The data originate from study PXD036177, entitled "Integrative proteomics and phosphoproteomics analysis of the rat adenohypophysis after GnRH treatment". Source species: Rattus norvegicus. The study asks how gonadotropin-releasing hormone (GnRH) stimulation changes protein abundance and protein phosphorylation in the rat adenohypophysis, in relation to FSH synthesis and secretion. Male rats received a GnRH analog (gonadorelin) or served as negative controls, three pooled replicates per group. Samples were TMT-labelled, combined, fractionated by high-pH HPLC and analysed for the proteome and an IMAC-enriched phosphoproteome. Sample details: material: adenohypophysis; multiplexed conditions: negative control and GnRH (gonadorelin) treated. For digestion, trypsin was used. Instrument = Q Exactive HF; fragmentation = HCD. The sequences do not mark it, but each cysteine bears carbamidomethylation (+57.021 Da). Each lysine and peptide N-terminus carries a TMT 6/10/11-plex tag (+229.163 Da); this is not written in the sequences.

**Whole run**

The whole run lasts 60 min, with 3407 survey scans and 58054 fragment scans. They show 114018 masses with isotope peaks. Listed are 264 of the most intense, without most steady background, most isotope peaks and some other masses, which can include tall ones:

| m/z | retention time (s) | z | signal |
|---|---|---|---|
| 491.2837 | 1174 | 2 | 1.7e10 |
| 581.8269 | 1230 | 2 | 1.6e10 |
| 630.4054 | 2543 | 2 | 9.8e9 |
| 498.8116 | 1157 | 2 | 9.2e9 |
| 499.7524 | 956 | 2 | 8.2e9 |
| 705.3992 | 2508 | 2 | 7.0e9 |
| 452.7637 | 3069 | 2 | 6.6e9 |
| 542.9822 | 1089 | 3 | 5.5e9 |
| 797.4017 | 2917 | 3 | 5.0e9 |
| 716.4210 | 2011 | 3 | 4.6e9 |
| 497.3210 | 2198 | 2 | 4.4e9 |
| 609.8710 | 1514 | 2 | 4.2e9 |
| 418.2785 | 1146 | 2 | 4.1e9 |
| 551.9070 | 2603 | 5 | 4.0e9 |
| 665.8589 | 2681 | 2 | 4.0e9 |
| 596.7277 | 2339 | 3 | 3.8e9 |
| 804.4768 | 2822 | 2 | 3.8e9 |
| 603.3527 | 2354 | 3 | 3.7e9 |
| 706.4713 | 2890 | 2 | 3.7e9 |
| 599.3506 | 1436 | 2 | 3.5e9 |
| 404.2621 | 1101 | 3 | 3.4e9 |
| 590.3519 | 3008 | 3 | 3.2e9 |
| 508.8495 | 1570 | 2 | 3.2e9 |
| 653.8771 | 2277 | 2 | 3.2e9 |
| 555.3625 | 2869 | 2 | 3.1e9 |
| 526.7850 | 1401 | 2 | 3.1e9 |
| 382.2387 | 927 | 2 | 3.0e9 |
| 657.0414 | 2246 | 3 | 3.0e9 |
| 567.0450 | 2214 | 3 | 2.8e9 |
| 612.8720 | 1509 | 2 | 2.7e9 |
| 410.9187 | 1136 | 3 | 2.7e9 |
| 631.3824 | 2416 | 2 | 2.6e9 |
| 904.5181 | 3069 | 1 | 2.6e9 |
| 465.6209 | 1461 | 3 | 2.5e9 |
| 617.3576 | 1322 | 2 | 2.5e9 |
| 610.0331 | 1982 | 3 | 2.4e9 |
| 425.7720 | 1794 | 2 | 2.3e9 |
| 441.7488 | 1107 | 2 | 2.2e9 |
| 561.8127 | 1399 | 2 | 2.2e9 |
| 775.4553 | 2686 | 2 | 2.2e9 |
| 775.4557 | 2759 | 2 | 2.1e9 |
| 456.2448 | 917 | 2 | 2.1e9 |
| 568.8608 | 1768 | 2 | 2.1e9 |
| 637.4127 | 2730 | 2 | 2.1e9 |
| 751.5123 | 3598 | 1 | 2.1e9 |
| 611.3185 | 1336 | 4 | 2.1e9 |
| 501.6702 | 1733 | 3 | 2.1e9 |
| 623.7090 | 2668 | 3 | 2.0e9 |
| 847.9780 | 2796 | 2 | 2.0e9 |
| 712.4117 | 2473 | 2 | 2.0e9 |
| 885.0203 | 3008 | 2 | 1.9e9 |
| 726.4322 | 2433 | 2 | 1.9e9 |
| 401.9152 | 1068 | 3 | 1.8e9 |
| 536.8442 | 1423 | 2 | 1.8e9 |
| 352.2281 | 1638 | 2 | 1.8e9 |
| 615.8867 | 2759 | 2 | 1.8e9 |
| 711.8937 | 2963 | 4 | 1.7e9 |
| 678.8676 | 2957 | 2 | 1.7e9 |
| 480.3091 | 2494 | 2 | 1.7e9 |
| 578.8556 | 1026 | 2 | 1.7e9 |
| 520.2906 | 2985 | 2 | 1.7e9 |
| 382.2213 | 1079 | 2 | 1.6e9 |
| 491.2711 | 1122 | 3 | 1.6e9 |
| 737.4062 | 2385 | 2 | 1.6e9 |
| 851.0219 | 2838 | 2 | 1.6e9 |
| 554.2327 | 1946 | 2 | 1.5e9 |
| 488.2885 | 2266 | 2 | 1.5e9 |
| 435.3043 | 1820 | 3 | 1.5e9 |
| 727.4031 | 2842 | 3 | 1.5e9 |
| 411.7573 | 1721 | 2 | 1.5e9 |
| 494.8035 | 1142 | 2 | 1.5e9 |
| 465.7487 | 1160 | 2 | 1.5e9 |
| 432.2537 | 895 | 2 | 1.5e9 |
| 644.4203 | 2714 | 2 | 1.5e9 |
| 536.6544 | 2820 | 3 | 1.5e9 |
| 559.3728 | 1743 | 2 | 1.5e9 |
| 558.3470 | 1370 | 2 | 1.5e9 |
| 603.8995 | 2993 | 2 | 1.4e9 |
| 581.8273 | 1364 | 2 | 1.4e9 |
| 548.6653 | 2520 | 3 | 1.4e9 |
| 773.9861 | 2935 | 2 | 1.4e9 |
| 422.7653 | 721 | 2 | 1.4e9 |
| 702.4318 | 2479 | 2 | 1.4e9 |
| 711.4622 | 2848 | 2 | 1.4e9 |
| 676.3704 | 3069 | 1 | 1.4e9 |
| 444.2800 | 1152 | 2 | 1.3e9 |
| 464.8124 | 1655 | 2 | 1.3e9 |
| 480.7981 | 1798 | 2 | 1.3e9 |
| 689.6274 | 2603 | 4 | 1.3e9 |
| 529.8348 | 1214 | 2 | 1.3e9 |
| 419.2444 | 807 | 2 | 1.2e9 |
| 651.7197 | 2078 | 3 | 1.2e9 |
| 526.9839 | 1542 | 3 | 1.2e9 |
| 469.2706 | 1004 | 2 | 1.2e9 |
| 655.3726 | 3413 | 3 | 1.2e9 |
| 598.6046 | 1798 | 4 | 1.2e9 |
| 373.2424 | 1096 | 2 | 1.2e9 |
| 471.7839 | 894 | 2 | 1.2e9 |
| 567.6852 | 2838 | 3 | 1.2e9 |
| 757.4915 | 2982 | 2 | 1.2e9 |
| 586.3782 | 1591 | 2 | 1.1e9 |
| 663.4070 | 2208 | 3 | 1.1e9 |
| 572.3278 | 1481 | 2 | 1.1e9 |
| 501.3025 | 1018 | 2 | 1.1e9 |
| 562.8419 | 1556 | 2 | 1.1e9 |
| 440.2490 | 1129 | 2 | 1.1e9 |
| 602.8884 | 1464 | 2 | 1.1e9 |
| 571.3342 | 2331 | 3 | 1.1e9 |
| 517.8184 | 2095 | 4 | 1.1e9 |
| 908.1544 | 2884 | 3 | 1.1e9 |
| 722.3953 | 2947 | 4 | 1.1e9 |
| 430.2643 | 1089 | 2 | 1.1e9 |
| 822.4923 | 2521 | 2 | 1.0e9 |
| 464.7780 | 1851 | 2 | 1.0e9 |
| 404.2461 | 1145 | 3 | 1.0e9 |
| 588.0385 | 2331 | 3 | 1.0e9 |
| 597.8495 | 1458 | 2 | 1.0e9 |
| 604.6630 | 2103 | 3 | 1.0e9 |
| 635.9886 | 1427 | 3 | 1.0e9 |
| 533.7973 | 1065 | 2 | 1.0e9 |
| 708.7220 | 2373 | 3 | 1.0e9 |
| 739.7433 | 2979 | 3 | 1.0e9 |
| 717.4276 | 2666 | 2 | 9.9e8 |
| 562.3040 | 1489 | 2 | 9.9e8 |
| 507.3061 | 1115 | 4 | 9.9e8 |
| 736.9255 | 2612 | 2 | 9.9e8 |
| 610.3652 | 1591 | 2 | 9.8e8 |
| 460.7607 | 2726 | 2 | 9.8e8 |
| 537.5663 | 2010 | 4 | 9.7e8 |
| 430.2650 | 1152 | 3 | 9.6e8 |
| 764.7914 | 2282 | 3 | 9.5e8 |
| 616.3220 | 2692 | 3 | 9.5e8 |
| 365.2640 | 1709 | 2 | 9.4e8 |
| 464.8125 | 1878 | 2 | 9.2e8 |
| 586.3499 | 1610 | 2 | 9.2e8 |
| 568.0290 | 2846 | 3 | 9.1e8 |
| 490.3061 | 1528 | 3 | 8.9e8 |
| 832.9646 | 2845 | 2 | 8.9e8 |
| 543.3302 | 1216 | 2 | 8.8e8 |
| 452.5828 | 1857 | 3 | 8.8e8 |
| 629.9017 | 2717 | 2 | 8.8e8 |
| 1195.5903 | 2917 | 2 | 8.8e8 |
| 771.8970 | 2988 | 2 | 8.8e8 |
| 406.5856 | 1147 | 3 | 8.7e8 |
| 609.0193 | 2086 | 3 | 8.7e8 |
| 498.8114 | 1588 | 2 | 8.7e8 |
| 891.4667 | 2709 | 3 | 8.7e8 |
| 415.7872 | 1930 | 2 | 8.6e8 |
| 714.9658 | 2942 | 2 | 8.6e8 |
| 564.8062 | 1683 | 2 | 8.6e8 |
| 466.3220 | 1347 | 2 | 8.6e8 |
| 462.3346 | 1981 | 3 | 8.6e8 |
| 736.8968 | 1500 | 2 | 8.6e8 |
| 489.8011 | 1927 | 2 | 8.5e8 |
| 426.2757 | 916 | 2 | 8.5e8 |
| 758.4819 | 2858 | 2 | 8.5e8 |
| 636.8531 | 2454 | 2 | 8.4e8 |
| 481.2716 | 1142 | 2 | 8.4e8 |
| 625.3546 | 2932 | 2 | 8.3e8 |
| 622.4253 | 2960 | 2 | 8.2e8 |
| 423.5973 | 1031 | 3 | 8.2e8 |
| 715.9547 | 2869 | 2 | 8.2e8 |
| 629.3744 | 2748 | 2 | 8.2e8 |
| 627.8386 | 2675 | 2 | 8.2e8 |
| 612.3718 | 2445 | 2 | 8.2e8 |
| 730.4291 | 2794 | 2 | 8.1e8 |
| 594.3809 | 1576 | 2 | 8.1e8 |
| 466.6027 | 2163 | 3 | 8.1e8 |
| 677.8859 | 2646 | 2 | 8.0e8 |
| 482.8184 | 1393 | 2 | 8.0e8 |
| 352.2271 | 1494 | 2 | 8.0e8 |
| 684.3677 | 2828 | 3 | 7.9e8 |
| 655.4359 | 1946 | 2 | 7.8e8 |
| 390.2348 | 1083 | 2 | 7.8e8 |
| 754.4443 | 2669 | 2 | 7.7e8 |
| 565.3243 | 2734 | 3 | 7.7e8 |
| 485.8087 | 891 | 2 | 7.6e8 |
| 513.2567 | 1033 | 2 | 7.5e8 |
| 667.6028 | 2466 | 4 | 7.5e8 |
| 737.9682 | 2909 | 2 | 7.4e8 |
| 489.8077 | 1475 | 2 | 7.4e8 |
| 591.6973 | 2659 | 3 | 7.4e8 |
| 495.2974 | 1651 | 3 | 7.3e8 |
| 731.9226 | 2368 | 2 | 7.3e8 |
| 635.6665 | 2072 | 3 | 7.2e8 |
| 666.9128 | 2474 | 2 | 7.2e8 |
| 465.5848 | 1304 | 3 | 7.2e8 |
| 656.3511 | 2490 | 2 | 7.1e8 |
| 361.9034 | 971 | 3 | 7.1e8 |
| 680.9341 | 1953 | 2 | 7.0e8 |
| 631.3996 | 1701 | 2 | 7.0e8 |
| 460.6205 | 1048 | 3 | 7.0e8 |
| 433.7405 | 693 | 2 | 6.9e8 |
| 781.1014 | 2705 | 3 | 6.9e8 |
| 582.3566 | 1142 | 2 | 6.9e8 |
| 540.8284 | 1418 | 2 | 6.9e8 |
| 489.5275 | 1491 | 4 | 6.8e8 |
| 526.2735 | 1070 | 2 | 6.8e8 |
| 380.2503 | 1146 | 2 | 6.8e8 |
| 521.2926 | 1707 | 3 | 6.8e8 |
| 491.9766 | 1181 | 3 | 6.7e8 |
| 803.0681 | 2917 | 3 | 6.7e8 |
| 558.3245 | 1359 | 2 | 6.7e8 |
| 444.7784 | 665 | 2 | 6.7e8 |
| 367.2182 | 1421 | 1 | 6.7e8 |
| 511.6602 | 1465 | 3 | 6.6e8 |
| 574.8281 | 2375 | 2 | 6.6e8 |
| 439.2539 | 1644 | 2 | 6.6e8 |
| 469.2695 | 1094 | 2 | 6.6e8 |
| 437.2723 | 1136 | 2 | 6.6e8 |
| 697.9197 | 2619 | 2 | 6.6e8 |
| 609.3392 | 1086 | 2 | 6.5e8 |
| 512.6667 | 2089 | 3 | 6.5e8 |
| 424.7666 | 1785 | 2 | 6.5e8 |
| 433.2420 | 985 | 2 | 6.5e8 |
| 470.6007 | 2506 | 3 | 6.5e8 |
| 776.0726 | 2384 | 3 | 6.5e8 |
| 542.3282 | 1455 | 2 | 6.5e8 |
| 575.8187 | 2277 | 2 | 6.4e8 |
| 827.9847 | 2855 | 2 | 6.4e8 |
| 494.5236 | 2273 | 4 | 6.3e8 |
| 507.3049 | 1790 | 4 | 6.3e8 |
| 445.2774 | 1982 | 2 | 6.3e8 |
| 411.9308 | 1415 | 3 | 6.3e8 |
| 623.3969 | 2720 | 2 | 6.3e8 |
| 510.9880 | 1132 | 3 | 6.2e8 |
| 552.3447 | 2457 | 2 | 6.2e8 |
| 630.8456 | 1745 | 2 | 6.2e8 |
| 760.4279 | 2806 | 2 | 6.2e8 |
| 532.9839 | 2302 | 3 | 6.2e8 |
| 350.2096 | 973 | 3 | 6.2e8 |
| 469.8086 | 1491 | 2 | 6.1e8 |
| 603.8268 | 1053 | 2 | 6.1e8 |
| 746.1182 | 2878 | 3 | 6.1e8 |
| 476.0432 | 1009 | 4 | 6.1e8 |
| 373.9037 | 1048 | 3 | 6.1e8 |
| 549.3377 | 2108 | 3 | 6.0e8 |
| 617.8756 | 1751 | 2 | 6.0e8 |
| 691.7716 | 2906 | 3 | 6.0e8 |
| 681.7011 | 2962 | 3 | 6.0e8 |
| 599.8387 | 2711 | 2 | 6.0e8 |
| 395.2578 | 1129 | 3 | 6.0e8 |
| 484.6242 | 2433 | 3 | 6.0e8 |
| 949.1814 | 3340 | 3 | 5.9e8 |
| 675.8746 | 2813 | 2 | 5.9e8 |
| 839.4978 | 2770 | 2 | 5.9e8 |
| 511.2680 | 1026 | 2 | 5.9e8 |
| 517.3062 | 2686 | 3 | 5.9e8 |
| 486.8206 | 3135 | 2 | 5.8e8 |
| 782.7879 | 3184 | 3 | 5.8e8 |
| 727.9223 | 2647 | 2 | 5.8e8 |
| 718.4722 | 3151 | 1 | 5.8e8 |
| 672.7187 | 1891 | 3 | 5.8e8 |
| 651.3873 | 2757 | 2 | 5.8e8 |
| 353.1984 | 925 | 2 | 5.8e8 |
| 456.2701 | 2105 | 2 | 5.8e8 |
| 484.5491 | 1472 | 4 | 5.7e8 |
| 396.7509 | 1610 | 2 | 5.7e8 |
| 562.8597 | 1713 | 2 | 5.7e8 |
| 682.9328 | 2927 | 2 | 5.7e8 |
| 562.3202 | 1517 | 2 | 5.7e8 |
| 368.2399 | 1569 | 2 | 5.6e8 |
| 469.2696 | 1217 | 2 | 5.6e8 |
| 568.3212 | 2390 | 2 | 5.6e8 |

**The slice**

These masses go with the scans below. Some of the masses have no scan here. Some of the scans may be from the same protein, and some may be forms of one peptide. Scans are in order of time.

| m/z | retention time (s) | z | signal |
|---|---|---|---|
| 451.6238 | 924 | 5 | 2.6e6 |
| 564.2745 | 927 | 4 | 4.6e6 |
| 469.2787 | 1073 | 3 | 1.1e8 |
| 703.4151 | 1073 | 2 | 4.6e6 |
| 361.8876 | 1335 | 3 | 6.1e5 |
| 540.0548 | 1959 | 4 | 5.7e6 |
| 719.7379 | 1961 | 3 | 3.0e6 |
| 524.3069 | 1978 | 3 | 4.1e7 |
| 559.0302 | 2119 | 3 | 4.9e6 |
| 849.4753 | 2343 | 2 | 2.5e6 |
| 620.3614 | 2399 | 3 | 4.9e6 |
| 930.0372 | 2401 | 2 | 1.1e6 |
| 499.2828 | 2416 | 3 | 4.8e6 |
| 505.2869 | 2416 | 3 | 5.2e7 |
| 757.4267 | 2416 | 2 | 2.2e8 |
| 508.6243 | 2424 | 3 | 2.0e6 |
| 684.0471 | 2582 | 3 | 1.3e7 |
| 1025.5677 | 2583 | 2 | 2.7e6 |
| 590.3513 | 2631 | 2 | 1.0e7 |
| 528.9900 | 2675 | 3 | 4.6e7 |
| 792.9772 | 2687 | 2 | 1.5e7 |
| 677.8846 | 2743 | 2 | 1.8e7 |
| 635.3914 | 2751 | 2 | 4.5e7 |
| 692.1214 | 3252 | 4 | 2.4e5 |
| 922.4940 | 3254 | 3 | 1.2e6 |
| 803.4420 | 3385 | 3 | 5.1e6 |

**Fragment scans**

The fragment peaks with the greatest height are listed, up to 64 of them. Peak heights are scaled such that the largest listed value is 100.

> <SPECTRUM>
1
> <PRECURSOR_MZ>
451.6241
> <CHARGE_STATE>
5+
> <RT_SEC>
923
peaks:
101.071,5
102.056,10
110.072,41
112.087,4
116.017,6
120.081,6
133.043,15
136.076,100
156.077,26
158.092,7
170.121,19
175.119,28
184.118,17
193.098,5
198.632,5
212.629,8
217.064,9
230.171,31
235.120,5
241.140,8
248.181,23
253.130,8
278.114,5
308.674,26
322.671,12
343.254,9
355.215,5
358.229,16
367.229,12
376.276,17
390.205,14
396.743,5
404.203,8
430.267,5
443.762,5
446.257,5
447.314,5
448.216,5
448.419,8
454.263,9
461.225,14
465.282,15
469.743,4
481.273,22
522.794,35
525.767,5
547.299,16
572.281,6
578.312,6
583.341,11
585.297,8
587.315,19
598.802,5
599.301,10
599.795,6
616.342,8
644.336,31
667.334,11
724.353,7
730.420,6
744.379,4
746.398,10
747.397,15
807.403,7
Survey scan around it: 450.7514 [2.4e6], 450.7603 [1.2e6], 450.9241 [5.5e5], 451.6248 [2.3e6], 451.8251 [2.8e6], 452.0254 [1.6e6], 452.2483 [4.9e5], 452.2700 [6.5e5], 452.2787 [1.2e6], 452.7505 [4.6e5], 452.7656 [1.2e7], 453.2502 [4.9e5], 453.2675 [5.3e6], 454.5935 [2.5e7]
Leading candidate: HGGYYNCEDKYRPH, 0.99
Source protein: Tissue alpha-L-fucosidase (Fuca1, P17164)
Ion assignments: 156.077 is y1; 253.130 is y2; 465.282 is y5^2; 522.794 is y6^2; 587.315 is y7^2; 667.334 is y8^2; 724.353 is y9^2; 367.229 is b1; 184.118 is b1^2; 212.629 is b2^2; 481.273 is b3; 241.140 is b3^2; 644.336 is b4; 322.671 is b4^2; 807.403 is b5; 404.203 is b5^2; 461.225 is b6^2; 235.120 is y2-H2O; 578.312 is y7-H2O^2; 616.342 is a4; 448.216 is precursor-NH3^5; 278.114 is int. YN; 102.056 is imm(E); 110.072 is imm(H); 112.087 is imm(R-NH3); 133.043 is imm(C(cam)); 136.076 is imm(Y); 230.171 is cleaved tag; 448.419 is precursor-NH3^5+i

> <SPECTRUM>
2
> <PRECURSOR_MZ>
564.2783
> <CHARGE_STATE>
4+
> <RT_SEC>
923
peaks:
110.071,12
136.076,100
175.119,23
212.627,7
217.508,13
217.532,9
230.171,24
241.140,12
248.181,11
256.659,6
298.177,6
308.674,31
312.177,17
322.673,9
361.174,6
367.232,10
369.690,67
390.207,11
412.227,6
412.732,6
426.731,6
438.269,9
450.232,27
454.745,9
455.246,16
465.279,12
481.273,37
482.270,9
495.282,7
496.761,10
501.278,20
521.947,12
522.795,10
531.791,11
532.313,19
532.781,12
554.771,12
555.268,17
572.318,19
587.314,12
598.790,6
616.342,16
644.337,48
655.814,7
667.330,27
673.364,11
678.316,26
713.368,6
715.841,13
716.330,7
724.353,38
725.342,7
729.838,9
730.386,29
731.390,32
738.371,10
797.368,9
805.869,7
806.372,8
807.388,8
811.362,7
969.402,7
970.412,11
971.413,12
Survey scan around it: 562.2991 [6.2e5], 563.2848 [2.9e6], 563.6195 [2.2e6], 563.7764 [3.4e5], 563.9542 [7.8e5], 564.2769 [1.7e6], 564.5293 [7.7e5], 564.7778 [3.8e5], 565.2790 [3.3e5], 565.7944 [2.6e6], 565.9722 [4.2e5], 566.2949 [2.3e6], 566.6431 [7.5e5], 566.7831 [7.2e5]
Same neutral mass as scan 1, at another charge and at about the same time. Recurring here: that scan's b3^2, b4, b4^2, y5^2, y6^2, y7^2, y8^2 and y9^2.
Leading candidate: HGGYYNCEDKYRPH, 0.99
Source protein: Tissue alpha-L-fucosidase (Fuca1, P17164)
Ion assignments: 465.279 is y5^2; 522.795 is y6^2; 587.314 is y7^2; 667.330 is y8^2; 724.353 is y9^2; 367.232 is b1; 212.627 is b2^2; 481.273 is b3; 241.140 is b3^2; 644.337 is b4; 322.673 is b4^2; 555.268 is y4-NH3; 715.841 is y9-NH3^2; 797.368 is y10-NH3^2; 616.342 is a4; 110.071 is imm(H); 136.076 is imm(Y); 230.171 is cleaved tag

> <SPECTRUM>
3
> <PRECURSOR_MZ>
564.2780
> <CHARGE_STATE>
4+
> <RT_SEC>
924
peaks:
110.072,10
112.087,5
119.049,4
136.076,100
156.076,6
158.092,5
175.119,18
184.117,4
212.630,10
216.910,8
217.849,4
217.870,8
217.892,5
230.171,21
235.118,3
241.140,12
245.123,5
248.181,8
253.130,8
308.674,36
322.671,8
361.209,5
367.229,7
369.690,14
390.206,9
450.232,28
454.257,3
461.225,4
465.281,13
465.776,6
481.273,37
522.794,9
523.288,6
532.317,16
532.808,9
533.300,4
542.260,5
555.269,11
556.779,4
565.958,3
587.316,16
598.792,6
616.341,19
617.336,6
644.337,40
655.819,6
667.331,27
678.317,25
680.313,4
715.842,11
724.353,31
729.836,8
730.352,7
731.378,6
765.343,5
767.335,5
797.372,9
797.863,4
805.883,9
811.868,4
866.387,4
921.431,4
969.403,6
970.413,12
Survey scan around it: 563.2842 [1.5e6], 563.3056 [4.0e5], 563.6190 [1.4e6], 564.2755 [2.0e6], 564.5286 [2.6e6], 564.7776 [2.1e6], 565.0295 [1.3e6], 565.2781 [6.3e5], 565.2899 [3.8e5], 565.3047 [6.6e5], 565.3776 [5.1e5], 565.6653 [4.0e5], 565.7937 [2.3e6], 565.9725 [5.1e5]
Same precursor as scan 2 and at about the same time. Shared peaks include that scan's b3^2, b4, b4^2, y5^2, y6^2, y7^2, y8^2 and y9^2.
Leading candidate: HGGYYNCEDKYRPH, 0.99
Source protein: Tissue alpha-L-fucosidase (Fuca1, P17164)
Ion assignments: 156.076 is y1; 253.130 is y2; 465.281 is y5^2; 522.794 is y6^2; 587.316 is y7^2; 667.331 is y8^2; 724.353 is y9^2; 805.883 is y10^2; 367.229 is b1; 184.117 is b1^2; 212.630 is b2^2; 481.273 is b3; 241.140 is b3^2; 644.337 is b4; 322.671 is b4^2; 461.225 is b6^2; 235.118 is y2-H2O; 555.269 is y4-NH3; 715.842 is y9-NH3^2; 797.372 is y10-NH3^2; 616.341 is a4; 110.072 is imm(H); 112.087 is imm(R-NH3); 136.076 is imm(Y); 230.171 is cleaved tag

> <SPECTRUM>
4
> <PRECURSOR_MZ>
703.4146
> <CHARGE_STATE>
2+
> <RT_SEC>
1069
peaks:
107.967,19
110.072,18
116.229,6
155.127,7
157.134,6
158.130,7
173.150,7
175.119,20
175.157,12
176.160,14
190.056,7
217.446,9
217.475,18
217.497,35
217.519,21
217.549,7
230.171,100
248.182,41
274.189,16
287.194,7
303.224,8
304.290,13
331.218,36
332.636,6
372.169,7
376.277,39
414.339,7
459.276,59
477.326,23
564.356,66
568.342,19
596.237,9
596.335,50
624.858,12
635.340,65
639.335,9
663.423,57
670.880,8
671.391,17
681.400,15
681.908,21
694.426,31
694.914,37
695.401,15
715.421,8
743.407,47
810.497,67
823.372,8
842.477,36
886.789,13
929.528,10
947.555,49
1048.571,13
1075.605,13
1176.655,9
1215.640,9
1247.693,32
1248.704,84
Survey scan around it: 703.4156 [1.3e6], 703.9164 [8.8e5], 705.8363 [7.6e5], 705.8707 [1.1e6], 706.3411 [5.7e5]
Leading candidate: TQHFVSTK, 0.99
Source protein: Tissue alpha-L-fucosidase (Fuca1, P17164)
Ion assignments: 376.277 is y1; 477.326 is y2; 564.356 is y3; 663.423 is y4; 810.497 is y5; 947.555 is y6; 1075.605 is y7; 331.218 is b1; 459.276 is b2; 596.335 is b3; 743.407 is b4; 842.477 is b5; 929.528 is y6-H2O; 303.224 is a1; 568.342 is a3; 694.914 is precursor-NH3^2; 110.072 is imm(H); 230.171 is cleaved tag

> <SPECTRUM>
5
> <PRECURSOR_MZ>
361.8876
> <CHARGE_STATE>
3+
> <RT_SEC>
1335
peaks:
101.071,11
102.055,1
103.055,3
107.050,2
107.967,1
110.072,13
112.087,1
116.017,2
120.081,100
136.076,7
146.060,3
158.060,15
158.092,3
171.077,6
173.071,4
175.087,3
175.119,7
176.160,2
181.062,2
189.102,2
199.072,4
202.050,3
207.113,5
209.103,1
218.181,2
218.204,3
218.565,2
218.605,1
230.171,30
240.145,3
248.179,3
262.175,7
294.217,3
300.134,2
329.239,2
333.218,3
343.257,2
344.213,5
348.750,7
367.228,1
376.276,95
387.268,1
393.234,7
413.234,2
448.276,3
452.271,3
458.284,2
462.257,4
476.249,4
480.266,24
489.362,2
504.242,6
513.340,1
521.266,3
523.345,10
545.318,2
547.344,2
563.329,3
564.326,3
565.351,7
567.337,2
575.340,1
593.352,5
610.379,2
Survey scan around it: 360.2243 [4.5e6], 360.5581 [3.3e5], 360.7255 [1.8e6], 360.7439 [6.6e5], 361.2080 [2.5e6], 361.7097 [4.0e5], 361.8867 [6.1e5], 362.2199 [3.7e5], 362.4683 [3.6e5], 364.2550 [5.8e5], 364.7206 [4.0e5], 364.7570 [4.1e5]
Leading candidate: no peptide assigned

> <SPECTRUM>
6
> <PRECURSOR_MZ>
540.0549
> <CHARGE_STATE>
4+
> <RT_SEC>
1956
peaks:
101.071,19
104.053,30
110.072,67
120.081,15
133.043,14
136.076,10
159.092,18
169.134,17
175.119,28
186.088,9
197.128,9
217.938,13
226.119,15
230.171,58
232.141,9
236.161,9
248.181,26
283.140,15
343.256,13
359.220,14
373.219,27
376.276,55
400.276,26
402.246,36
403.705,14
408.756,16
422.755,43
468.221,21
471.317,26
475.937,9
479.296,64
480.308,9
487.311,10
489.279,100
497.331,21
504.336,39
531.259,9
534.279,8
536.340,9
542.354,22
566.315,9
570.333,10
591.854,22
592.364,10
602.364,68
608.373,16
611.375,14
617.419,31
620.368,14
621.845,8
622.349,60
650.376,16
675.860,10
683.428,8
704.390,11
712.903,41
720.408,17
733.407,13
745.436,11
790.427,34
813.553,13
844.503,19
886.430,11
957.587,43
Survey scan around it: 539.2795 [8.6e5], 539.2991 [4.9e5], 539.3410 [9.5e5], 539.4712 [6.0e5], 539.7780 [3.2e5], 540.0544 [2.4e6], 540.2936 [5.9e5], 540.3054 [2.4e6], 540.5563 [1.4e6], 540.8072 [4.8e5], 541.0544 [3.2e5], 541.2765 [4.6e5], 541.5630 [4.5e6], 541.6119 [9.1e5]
Leading candidate: IHQHVLPQGQGMLSGIGR, 0.99
Source protein: Nuclear pore complex protein Nup133 (Nup133, D3Z8B2)
Ion assignments: 175.119 is y1; 232.141 is y2; 402.246 is y4; 489.279 is y5; 602.364 is y6; 733.407 is y7; 790.427 is y8; 343.256 is b1; 608.373 is b3; 745.436 is b4; 373.219 is b4^2; 844.503 is b5; 422.755 is b5^2; 957.587 is b6; 479.296 is b6^2; 591.854 is b8^2; 620.368 is b9^2; 712.903 is b11^2; 704.390 is b11-NH3^2; 186.088 is int. QG; 226.119 is int. PQ; 283.140 is int. PQG; 468.221 is int. PQGQG; 101.071 is imm(Q); 104.053 is imm(M); 110.072 is imm(H); 230.171 is cleaved tag

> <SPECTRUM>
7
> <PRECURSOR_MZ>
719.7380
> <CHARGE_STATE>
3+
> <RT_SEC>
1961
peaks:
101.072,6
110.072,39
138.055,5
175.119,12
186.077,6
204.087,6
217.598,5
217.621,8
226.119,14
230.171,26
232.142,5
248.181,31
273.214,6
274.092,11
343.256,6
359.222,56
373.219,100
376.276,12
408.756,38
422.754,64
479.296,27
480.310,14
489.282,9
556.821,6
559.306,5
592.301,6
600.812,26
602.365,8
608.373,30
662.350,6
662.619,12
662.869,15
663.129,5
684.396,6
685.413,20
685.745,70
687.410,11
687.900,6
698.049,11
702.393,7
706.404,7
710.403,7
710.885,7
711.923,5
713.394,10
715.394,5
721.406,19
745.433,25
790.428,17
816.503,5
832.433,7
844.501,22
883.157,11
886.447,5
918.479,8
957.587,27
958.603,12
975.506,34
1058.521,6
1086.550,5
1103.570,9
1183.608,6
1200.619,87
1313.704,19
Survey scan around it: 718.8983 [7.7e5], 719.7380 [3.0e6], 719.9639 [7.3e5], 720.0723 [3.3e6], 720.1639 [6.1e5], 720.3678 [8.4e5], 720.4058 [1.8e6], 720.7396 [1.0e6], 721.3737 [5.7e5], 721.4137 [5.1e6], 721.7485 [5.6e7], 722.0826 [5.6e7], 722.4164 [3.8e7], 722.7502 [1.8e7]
Same neutral mass as scan 6, in a different charge state and at about the same time. Shared peaks include that scan's b5^2, b6, b6^2, y1, y2, y5, y6 and y8.
Leading candidate: IHQHVLPQGQGMLSGIGR, 0.99
Source protein: Nuclear pore complex protein Nup133 (Nup133, D3Z8B2)
Ion assignments: 175.119 is y1; 232.142 is y2; 489.282 is y5; 602.365 is y6; 790.428 is y8; 918.479 is y9; 975.506 is y10; 1103.570 is y11; 1200.619 is y12; 600.812 is y12^2; 1313.704 is y13; 343.256 is b1; 480.310 is b2; 608.373 is b3; 745.433 is b4; 373.219 is b4^2; 844.501 is b5; 422.754 is b5^2; 957.587 is b6; 479.296 is b6^2; 684.396 is b10^2; 715.394 is y7-H2O; 1086.550 is y11-NH3; 592.301 is y12-NH3^2; 816.503 is a5; 226.119 is int. PQ; 101.072 is imm(Q); 110.072 is imm(H); 230.171 is cleaved tag

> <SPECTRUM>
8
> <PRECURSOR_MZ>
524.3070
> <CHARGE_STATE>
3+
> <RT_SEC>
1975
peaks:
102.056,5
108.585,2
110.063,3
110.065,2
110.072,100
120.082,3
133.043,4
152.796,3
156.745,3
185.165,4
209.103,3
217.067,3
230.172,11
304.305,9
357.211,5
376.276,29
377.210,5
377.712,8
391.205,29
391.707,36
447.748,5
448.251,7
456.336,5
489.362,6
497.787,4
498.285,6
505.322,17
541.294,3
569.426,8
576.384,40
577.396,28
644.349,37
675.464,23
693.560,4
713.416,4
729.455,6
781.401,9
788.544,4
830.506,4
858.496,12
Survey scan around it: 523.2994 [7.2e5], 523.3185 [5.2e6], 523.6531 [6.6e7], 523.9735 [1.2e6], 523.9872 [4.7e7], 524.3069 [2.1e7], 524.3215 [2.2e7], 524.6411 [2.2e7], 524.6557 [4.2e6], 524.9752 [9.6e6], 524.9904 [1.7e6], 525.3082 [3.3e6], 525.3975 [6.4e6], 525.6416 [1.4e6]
Leading candidate: LLLCEHAEK, 0.99
Source protein: Nuclear pore complex protein Nup133 (Nup133, D3Z8B2)
Ion assignments: 376.276 is y1; 505.322 is y2; 713.416 is y4; 357.211 is y4^2; 456.336 is b2; 569.426 is b3; 729.455 is b4; 858.496 is b5; 498.285 is b6^2; 830.506 is a5; 102.056 is imm(E); 110.072 is imm(H); 133.043 is imm(C(cam)); 230.172 is cleaved tag
Probably co-isolated: EVGEHLVSIK (3+, m/z 523.65): 489.362 is y2; 644.349 is b4; 675.464 is y4; 781.401 is b5; 788.544 is y5

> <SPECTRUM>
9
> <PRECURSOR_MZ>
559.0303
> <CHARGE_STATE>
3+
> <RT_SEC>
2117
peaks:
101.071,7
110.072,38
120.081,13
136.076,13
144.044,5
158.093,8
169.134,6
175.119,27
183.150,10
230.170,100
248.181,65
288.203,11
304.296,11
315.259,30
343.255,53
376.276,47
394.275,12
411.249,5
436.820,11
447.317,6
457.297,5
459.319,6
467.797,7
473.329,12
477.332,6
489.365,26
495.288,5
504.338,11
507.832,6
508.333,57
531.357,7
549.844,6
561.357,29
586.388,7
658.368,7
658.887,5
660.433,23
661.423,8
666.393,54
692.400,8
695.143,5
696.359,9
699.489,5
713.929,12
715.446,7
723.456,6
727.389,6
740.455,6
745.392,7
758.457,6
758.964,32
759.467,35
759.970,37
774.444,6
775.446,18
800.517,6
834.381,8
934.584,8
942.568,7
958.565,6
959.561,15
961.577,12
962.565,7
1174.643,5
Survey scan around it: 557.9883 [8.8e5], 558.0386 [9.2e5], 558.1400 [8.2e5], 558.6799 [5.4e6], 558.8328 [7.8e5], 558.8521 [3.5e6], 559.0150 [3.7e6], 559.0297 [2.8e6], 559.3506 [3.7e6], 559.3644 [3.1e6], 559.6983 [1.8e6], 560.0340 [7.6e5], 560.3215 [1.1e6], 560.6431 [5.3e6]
Leading candidate: KLSIDVGGAK, 0.98
Source protein: Zinc transporter (Slc30a5, A6I5B5)
Ion assignments: 376.276 is y1; 447.317 is y2; 504.338 is y3; 561.357 is y4; 660.433 is y5; 775.446 is y6; 394.275 is b3^2; 508.333 is b5^2; 230.170 is cleaved tag

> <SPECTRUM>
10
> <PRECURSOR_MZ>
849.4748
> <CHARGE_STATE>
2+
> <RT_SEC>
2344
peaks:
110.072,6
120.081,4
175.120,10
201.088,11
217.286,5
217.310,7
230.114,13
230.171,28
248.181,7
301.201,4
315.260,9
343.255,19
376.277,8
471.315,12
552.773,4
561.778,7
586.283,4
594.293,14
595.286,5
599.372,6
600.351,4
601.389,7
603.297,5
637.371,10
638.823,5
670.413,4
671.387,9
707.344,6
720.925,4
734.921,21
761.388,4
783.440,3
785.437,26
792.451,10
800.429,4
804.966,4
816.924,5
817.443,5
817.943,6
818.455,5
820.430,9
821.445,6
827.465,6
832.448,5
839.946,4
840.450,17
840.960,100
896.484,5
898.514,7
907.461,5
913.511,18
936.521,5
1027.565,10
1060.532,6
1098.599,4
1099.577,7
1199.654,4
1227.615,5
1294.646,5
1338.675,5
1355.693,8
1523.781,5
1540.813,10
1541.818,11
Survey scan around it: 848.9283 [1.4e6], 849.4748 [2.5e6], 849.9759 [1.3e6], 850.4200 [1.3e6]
Leading candidate: LQQADIEATLRPN, 0.99
Source protein: PNMA family member 8B (Pnma8b, D3ZQN3)
Ion assignments: 230.114 is y2; 600.351 is y5; 671.387 is y6; 800.429 is y7; 913.511 is y8; 1099.577 is y10; 1355.693 is y12; 343.255 is b1; 471.315 is b2; 599.372 is b3; 670.413 is b4; 785.437 is b5; 898.514 is b6; 1027.565 is b7; 1098.599 is b8; 1199.654 is b9; 734.921 is b11^2; 783.440 is b12^2; 896.484 is y8-NH3; 1338.675 is y12-NH3; 315.260 is a1; 840.960 is precursor-NH3^2; 201.088 is int. EA; 230.171 is cleaved tag

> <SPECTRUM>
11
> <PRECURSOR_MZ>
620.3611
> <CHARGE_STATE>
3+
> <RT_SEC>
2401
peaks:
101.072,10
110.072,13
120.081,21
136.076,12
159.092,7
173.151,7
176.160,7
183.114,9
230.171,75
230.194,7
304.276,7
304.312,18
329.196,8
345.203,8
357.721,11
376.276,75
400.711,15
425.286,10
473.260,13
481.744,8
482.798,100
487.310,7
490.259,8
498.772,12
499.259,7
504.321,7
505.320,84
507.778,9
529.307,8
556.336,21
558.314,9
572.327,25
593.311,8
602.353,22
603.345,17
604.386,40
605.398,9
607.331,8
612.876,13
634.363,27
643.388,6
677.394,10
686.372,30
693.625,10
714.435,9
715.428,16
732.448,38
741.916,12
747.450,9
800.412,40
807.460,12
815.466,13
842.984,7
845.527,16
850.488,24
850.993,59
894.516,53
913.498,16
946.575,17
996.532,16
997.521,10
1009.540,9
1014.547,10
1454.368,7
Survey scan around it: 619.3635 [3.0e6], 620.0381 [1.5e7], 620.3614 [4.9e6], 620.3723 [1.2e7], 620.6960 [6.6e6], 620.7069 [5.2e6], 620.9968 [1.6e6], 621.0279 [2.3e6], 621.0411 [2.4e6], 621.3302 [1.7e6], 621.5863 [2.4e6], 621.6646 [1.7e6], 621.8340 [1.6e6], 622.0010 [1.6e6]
Leading candidate: DAGVNNLTIQVEK, 0.99
Source protein: Zinc transporter (Slc30a5, A6I5B5)
Ion assignments: 376.276 is y1; 505.320 is y2; 604.386 is y3; 732.448 is y4; 845.527 is y5; 946.575 is y6; 345.203 is b1; 473.260 is b3; 572.327 is b4; 686.372 is b5; 800.412 is b6; 913.498 is b7; 1014.547 is b8; 487.310 is y2-H2O; 714.435 is y4-H2O; 715.428 is y4-NH3; 357.721 is y4-H2O^2; 996.532 is b8-H2O; 997.521 is b8-NH3; 101.072 is imm(Q); 230.171 is cleaved tag

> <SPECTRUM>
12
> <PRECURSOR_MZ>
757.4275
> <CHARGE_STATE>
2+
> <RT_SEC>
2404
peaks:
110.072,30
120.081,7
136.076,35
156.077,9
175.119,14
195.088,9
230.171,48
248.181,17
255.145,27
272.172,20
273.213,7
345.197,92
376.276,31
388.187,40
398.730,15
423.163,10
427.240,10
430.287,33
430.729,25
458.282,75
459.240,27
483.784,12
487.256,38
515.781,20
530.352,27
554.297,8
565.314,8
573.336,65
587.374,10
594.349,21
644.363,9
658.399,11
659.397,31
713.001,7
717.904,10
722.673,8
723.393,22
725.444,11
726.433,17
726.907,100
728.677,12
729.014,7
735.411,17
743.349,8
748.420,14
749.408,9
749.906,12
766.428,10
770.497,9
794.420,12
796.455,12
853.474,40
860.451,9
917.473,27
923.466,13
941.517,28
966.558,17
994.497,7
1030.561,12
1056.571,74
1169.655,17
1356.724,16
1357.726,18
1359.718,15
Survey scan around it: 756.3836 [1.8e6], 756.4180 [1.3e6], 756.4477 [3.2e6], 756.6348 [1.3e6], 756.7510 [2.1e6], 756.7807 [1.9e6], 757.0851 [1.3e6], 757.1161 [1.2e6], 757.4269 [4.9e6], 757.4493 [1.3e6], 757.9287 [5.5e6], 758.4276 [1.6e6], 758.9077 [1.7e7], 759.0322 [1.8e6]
Leading candidate: DIPGLTDTTVPR, 0.99
Source protein: Small ribosomal subunit protein eS6 (Rps6, P62755)
Ion assignments: 175.119 is y1; 272.172 is y2; 573.336 is y5; 1056.571 is y10; 1169.655 is y11; 345.197 is b1; 458.282 is b2; 725.444 is b5; 941.517 is b7; 255.145 is y2-NH3; 594.349 is b4-H2O; 430.287 is a2; 748.420 is precursor-H2O^2; 230.171 is cleaved tag

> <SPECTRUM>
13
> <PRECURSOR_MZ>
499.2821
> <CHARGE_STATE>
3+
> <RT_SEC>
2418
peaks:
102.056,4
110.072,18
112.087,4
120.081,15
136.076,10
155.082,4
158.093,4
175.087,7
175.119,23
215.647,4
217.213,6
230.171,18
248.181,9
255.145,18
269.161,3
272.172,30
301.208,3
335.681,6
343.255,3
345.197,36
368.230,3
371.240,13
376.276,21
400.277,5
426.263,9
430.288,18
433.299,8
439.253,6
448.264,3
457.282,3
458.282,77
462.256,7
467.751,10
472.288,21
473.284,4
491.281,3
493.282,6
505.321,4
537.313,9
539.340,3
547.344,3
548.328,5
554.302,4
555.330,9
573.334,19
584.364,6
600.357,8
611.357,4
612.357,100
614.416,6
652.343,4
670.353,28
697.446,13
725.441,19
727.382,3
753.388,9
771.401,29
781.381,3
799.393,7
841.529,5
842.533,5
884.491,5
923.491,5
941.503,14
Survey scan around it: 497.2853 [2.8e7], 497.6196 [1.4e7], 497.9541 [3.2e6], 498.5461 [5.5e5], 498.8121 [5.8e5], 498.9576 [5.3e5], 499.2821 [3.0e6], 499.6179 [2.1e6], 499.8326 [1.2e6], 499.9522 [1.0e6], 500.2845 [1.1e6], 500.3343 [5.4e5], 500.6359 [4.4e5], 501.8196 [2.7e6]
Leading candidate: no reliable match

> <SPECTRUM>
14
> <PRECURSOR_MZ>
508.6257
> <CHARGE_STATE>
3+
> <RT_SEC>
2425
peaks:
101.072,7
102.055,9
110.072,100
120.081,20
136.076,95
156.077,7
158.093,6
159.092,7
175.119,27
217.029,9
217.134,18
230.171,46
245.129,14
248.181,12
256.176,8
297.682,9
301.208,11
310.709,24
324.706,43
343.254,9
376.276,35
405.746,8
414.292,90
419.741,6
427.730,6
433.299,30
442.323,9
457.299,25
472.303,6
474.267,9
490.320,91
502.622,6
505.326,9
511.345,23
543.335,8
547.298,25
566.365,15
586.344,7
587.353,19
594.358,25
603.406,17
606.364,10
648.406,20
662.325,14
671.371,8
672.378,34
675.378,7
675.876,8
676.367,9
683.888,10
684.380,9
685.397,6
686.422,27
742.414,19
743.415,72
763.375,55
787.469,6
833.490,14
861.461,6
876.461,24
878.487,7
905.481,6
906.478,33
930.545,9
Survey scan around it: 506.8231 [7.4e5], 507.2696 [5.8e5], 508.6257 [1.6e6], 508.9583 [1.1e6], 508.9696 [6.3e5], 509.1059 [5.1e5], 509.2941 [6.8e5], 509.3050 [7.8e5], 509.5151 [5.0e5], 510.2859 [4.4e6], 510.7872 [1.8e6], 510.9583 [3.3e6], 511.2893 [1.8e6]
Leading candidate: ALPHITDVSWR, 0.99
Source protein: COMM domain-containing protein 3 (Commd3, Q6P9U3)
Ion assignments: 175.119 is y1; 547.298 is y4; 662.325 is y5; 763.375 is y6; 876.461 is y7; 301.208 is b1; 414.292 is b2; 511.345 is b3; 648.406 is b4; 324.706 is b4^2; 675.378 is b10^2; 158.093 is y1-NH3; 502.622 is precursor-H2O^3; 110.072 is imm(H); 159.092 is imm(W); 230.171 is cleaved tag; 675.876 is b10^2+i

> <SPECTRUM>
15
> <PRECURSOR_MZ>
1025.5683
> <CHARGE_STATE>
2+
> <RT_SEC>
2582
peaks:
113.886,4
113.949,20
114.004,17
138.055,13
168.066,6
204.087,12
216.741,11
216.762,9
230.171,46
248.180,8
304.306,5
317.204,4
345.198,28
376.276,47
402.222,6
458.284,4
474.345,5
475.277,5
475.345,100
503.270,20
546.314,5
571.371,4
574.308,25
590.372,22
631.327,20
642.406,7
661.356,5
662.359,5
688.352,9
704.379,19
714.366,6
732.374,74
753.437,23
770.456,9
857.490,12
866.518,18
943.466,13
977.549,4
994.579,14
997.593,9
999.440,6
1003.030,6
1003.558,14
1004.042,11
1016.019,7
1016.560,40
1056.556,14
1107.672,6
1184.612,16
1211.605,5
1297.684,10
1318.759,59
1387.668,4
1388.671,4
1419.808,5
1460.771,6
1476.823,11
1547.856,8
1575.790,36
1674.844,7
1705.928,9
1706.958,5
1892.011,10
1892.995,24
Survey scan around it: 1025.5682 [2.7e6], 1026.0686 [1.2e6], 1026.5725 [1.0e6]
Leading candidate: DGTAGTPNLQLYDVK, 0.99
Source protein: Eukaryotic translation initiation factor 2A (Eif2a, A0A8I6GH40)
Ion assignments: 376.276 is y1; 475.345 is y2; 590.372 is y3; 753.437 is y4; 866.518 is y5; 994.579 is y6; 1107.672 is y7; 1318.759 is y9; 1419.808 is y10; 1476.823 is y11; 1547.856 is y12; 1705.928 is y14; 345.198 is b1; 402.222 is b2; 503.270 is b3; 574.308 is b4; 631.327 is b5; 732.374 is b6; 943.466 is b8; 1056.556 is b9; 1184.612 is b10; 1297.684 is b11; 1460.771 is b12; 1575.790 is b13; 1674.844 is b14; 977.549 is y6-NH3; 714.366 is b6-H2O; 317.204 is a1; 475.277 is a3; 704.379 is a6; 1016.560 is precursor-H2O^2; 230.171 is cleaved tag

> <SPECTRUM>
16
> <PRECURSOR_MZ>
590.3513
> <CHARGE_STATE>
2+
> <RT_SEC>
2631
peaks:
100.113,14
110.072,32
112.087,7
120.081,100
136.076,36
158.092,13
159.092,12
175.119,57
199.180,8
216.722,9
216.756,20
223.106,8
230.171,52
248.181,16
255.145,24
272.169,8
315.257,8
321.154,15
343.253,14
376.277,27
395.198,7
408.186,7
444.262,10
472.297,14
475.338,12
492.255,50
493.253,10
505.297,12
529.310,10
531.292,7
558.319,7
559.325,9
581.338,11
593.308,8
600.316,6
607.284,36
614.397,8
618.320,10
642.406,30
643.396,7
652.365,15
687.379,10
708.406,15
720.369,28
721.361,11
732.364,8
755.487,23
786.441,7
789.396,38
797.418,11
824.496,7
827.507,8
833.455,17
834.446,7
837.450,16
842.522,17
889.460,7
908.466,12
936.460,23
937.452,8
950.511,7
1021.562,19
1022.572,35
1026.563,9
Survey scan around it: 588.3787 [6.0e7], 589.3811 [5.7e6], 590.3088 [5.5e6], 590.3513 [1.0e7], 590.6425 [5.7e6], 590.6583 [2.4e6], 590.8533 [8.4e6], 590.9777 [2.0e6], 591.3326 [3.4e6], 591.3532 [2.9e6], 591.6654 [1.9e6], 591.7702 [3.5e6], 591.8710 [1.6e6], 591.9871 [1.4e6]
Leading candidate: LEGLISYR, 0.99
Source protein: Zinc transporter (Slc30a5, A6I5B5)
Ion assignments: 175.119 is y1; 708.406 is y6; 837.450 is y7; 343.253 is b1; 472.297 is b2; 529.310 is b3; 642.406 is b4; 755.487 is b5; 842.522 is b6; 158.092 is y1-NH3; 321.154 is y2-NH3; 408.186 is y3-NH3; 824.496 is b6-H2O; 315.257 is a1; 581.338 is precursor-H2O^2; 112.087 is imm(R-NH3); 136.076 is imm(Y); 230.171 is cleaved tag
Probably co-isolated: VDSSNGFLIDGYPR (3+, m/z 590.31): 492.255 is y4; 607.284 is y5; 720.369 is y6; 789.396 is b6; 833.455 is y7; 936.460 is b7

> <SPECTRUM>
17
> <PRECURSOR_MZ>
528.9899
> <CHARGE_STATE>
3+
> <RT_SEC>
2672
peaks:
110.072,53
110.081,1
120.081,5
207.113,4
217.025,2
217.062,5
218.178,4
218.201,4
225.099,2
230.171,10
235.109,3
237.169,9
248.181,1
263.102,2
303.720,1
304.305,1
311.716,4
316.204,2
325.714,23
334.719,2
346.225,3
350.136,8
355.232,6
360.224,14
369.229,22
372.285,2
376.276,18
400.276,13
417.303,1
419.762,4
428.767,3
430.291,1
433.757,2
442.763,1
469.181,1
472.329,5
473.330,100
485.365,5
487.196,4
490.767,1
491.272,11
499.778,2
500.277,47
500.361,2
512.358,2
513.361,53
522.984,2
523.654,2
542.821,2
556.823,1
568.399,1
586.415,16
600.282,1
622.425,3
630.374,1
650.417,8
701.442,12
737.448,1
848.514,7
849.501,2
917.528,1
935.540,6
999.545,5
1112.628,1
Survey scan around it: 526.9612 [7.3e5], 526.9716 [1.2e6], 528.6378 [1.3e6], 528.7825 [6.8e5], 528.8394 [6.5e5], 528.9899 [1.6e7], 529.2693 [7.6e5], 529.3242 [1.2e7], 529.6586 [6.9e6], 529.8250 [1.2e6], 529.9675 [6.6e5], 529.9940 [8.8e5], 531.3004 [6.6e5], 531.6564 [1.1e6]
Leading candidate: GLLHSFDLPK, 0.99
Source protein: Eukaryotic translation initiation factor 2A (Eif2a, A0A8I6GH40)
Ion assignments: 376.276 is y1; 473.330 is y2; 237.169 is y2^2; 586.415 is y3; 701.442 is y4; 848.514 is y5; 935.540 is y6; 400.276 is b2; 513.361 is b3; 650.417 is b4; 325.714 is b4^2; 737.448 is b5; 369.229 is b5^2; 442.763 is b6^2; 999.545 is b7; 500.277 is b7^2; 1112.628 is b8; 556.823 is b8^2; 568.399 is y3-H2O; 917.528 is y6-H2O; 360.224 is b5-H2O^2; 433.757 is b6-H2O^2; 491.272 is b7-H2O^2; 372.285 is a2; 485.365 is a3; 622.425 is a4; 522.984 is precursor-H2O^3; 207.113 is int. SF-CO; 225.099 is int. HS; 235.109 is int. SF; 263.102 is int. FD; 350.136 is int. SFD; 487.196 is int. HSFD; 110.072 is imm(H); 120.081 is imm(F); 230.171 is cleaved tag

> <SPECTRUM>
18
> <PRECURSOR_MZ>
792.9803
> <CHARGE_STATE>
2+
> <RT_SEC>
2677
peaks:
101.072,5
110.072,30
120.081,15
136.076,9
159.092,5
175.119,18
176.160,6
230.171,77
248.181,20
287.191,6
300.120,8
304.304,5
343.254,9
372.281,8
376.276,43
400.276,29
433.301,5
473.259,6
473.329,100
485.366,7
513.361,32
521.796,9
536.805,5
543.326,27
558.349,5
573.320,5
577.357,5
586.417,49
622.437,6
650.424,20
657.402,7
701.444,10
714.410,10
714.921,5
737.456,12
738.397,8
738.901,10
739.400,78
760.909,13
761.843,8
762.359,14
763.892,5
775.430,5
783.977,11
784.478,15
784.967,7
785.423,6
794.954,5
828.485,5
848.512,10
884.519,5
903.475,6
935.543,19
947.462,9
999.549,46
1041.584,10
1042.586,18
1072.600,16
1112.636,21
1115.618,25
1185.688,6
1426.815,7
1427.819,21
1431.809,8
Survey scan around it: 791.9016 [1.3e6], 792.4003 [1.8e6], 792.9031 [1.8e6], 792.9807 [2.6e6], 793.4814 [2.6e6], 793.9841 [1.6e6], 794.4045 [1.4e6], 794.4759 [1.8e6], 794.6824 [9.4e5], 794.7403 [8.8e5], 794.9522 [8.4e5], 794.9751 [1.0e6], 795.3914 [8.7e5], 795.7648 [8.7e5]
Same neutral mass as scan 17, at another charge and at about the same time. The peaks in common include that scan's b7, b8, y1, y2, y3, y4, y5 and y6.
Leading candidate: GLLHSFDLPK, 0.99
Source protein: Eukaryotic translation initiation factor 2A (Eif2a, A0A8I6GH40)
Ion assignments: 376.276 is y1; 473.329 is y2; 586.417 is y3; 701.444 is y4; 848.512 is y5; 935.543 is y6; 1072.600 is y7; 536.805 is y7^2; 1185.688 is y8; 287.191 is b1; 400.276 is b2; 513.361 is b3; 650.424 is b4; 737.456 is b5; 884.519 is b6; 999.549 is b7; 1112.636 is b8; 372.281 is a2; 485.366 is a3; 783.977 is precursor-H2O^2; 784.478 is precursor-NH3^2; 110.072 is imm(H); 120.081 is imm(F); 230.171 is cleaved tag

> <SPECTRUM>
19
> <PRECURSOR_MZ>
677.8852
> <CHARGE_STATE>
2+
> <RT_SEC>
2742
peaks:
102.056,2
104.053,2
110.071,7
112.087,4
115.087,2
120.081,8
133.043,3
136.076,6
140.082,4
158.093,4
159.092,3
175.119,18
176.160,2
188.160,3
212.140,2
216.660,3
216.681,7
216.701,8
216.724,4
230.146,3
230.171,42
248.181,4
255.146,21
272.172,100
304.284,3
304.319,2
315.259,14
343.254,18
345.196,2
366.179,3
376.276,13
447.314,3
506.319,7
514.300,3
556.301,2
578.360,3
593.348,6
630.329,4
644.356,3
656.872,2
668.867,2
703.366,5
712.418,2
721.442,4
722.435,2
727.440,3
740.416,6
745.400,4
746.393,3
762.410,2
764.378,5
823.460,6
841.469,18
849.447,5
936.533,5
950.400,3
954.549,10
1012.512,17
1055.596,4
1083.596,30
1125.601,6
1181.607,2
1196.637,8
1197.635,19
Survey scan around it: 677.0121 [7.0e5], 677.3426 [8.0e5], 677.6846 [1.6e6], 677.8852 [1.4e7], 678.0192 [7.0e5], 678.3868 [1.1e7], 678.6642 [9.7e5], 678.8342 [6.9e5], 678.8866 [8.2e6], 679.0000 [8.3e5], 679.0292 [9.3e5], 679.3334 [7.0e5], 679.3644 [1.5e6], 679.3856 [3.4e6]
Leading candidate: IYSFTLEPR, 0.99
Source protein: Arylamine N-acetyltransferase 1 (Nat1, P50297) (or a close relative)
Ion assignments: 175.119 is y1; 272.172 is y2; 514.300 is y4; 762.410 is y6; 849.447 is y7; 1012.512 is y8; 343.254 is b1; 506.319 is b2; 593.348 is b3; 740.416 is b4; 841.469 is b5; 954.549 is b6; 1083.596 is b7; 158.093 is y1-NH3; 255.146 is y2-NH3; 745.400 is y6-NH3; 823.460 is b5-H2O; 936.533 is b6-H2O; 315.259 is a1; 1055.596 is a7; 668.867 is precursor-H2O^2; 102.056 is imm(E); 112.087 is imm(R-NH3); 120.081 is imm(F); 136.076 is imm(Y); 230.171 is cleaved tag

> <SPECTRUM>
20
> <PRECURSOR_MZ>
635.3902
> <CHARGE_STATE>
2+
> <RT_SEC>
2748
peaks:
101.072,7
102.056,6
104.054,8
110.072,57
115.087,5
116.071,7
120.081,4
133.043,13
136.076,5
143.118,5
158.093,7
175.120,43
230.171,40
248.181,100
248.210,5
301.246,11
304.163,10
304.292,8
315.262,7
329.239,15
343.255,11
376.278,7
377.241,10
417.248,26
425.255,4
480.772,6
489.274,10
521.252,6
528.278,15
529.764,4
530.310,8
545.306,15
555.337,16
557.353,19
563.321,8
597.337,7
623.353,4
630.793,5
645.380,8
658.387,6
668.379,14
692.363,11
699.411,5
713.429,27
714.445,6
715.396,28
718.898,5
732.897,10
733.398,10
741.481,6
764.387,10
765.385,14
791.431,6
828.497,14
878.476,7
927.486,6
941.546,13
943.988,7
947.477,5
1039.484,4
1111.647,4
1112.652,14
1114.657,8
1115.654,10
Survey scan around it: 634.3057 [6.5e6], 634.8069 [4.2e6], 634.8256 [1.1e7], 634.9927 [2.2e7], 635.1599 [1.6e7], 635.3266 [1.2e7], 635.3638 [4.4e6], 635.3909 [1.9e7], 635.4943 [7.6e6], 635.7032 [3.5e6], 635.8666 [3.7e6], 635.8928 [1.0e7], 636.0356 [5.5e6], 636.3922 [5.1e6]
Leading candidate: none found

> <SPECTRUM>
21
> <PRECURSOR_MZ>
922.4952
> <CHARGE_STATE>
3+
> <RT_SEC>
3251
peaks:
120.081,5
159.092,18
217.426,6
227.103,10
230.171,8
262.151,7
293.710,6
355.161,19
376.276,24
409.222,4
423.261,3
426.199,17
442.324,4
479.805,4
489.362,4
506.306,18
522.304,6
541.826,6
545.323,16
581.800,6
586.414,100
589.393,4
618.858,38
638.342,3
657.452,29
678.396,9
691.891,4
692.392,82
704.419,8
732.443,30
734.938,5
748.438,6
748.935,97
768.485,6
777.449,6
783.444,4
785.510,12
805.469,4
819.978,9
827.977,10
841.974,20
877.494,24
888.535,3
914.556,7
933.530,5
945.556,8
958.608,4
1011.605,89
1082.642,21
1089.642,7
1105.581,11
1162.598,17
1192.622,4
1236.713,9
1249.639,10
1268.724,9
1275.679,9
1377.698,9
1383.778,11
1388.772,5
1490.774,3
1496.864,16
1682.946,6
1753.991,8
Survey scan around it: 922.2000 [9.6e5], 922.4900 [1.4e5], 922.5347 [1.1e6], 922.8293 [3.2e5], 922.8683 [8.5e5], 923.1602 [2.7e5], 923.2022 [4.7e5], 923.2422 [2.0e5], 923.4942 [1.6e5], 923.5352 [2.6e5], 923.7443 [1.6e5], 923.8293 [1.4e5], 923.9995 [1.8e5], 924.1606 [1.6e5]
Leading candidate: IVFDTQGDGILGAGSCGGVPILFSR, 0.90
Source protein: Nuclear pore complex protein Nup133 (Nup133, D3Z8B2)
Ion assignments: 262.151 is y2; 409.222 is y3; 522.304 is y4; 732.443 is y6; 888.535 is y8; 945.556 is y9; 1192.622 is y11; 1249.639 is y12; 1377.698 is y14; 1490.774 is y15; 442.324 is b2; 589.393 is b3; 704.419 is b4; 805.469 is b5; 933.530 is b6; 1105.581 is b8; 1162.598 is b9; 1275.679 is b10; 1388.772 is b11; 120.081 is imm(F); 230.171 is cleaved tag

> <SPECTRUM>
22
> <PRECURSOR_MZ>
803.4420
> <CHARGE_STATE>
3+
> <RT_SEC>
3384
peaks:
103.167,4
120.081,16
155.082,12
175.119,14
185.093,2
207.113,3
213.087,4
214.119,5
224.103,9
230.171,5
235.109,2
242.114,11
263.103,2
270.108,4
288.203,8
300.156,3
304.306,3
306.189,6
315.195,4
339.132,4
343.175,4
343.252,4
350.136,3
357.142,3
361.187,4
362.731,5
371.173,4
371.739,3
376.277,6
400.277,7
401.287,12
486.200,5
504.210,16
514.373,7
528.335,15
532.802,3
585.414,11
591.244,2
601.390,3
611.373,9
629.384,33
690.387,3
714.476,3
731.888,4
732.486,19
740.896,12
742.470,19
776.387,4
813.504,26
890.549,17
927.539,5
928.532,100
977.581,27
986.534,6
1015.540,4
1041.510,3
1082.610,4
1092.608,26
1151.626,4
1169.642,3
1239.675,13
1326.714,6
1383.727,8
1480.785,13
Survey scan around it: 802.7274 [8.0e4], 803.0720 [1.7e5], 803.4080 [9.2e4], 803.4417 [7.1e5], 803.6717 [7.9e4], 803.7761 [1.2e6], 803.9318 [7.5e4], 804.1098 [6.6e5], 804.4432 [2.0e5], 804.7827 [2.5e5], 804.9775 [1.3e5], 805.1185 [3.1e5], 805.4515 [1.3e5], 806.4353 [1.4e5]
Leading candidate: GIQTLADPGSFDSSAFALLLR, 0.99
Source protein: COMM domain-containing protein 3 (Commd3, Q6P9U3)
Ion assignments: 175.119 is y1; 288.203 is y2; 401.287 is y3; 514.373 is y4; 585.414 is y5; 732.486 is y6; 890.549 is y8; 977.581 is y9; 1092.608 is y10; 1239.675 is y11; 1326.714 is y12; 1383.727 is y13; 1480.785 is y14; 740.896 is y14^2; 400.277 is b2; 528.335 is b3; 629.384 is b4; 742.470 is b5; 813.504 is b6; 928.532 is b7; 1082.610 is b9; 1169.642 is b10; 731.888 is y14-H2O^2; 611.373 is b4-H2O; 1151.626 is b10-H2O; 601.390 is a4; 714.476 is a5; 155.082 is int. PG; 185.093 is int. DP-CO; 207.113 is int. SF-CO; 213.087 is int. DP; 224.103 is int. PGS-H2O; 235.109 is int. SF; 242.114 is int. PGS; 263.103 is int. FD; 270.108 is int. DPG; 300.156 is int. LAD; 350.136 is int. SFD; 357.142 is int. DPGS; 504.210 is int. PGSFD; 591.244 is int. PGSFDS; 120.081 is imm(F); 230.171 is cleaved tag

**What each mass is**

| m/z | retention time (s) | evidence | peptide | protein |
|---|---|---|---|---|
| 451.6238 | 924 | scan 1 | HGGYYNCEDKYRPH | Fuca1 |
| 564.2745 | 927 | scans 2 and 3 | HGGYYNCEDKYRPH | Fuca1 |
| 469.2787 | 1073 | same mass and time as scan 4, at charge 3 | TQHFVSTK | Fuca1 |
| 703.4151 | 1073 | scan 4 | TQHFVSTK | Fuca1 |
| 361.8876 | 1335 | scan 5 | unlabelled | - |
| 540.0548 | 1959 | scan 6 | IHQHVLPQGQGMLSGIGR | Nup133 |
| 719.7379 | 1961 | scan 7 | IHQHVLPQGQGMLSGIGR | Nup133 |
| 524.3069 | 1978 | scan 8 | LLLCEHAEK | Nup133 |
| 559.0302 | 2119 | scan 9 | KLSIDVGGAK | Slc30a5 |
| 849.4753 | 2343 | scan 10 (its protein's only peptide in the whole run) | LQQADIEATLRPN | Pnma8b (rests on one peptide) |
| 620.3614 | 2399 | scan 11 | DAGVNNLTIQVEK | Slc30a5 |
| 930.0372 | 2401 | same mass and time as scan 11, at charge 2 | DAGVNNLTIQVEK | Slc30a5 |
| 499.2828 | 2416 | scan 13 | unlabelled | - |
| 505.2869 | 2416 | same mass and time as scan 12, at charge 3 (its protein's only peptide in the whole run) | DIPGLTDTTVPR | Rps6 (rests on one peptide) |
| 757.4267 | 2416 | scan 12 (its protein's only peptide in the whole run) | DIPGLTDTTVPR | Rps6 (rests on one peptide) |
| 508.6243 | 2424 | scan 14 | ALPHITDVSWR | Commd3 |
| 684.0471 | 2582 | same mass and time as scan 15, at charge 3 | DGTAGTPNLQLYDVK | Eif2a |
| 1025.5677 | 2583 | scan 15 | DGTAGTPNLQLYDVK | Eif2a |
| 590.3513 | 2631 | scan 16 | LEGLISYR | Slc30a5 |
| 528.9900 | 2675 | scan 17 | GLLHSFDLPK | Eif2a |
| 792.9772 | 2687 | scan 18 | GLLHSFDLPK | Eif2a |
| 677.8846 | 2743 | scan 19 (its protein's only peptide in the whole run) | IYSFTLEPR | Nat1 (or a close relative) (rests on one peptide) |
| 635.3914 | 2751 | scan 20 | unlabelled | - |
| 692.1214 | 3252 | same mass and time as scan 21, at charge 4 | IVFDTQGDGILGAGSCGGVPILFSR | Nup133 |
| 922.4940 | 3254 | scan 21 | IVFDTQGDGILGAGSCGGVPILFSR | Nup133 |
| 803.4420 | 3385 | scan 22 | GIQTLADPGSFDSSAFALLLR | Commd3 |

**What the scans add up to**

- Scans 1, 2, 3 and 4: 2 peptides of Tissue alpha-L-fucosidase (Fuca1, P17164). These scans cover residues 199-206 and 269-282 of its 462 residues.
- Scans 6, 7, 8 and 21: 3 peptides of Nuclear pore complex protein Nup133 (Nup133, D3Z8B2). These scans cover residues 239-256, 441-465 and 636-644 of its 1154 residues.
- Scans 9, 11 and 16: 3 peptides of Zinc transporter (Slc30a5, A6I5B5). These scans cover residues 224-233, 665-672 and 711-723 of its 760 residues.
- Scans 14 and 22: 2 peptides of COMM domain-containing protein 3 (Commd3, Q6P9U3). These scans cover residues 10-30 and 121-131 of its 195 residues.
- Scans 15, 17 and 18: 2 peptides of Eukaryotic translation initiation factor 2A (Eif2a, A0A8I6GH40). These scans cover residues 76-85 and 109-123 of its 628 residues.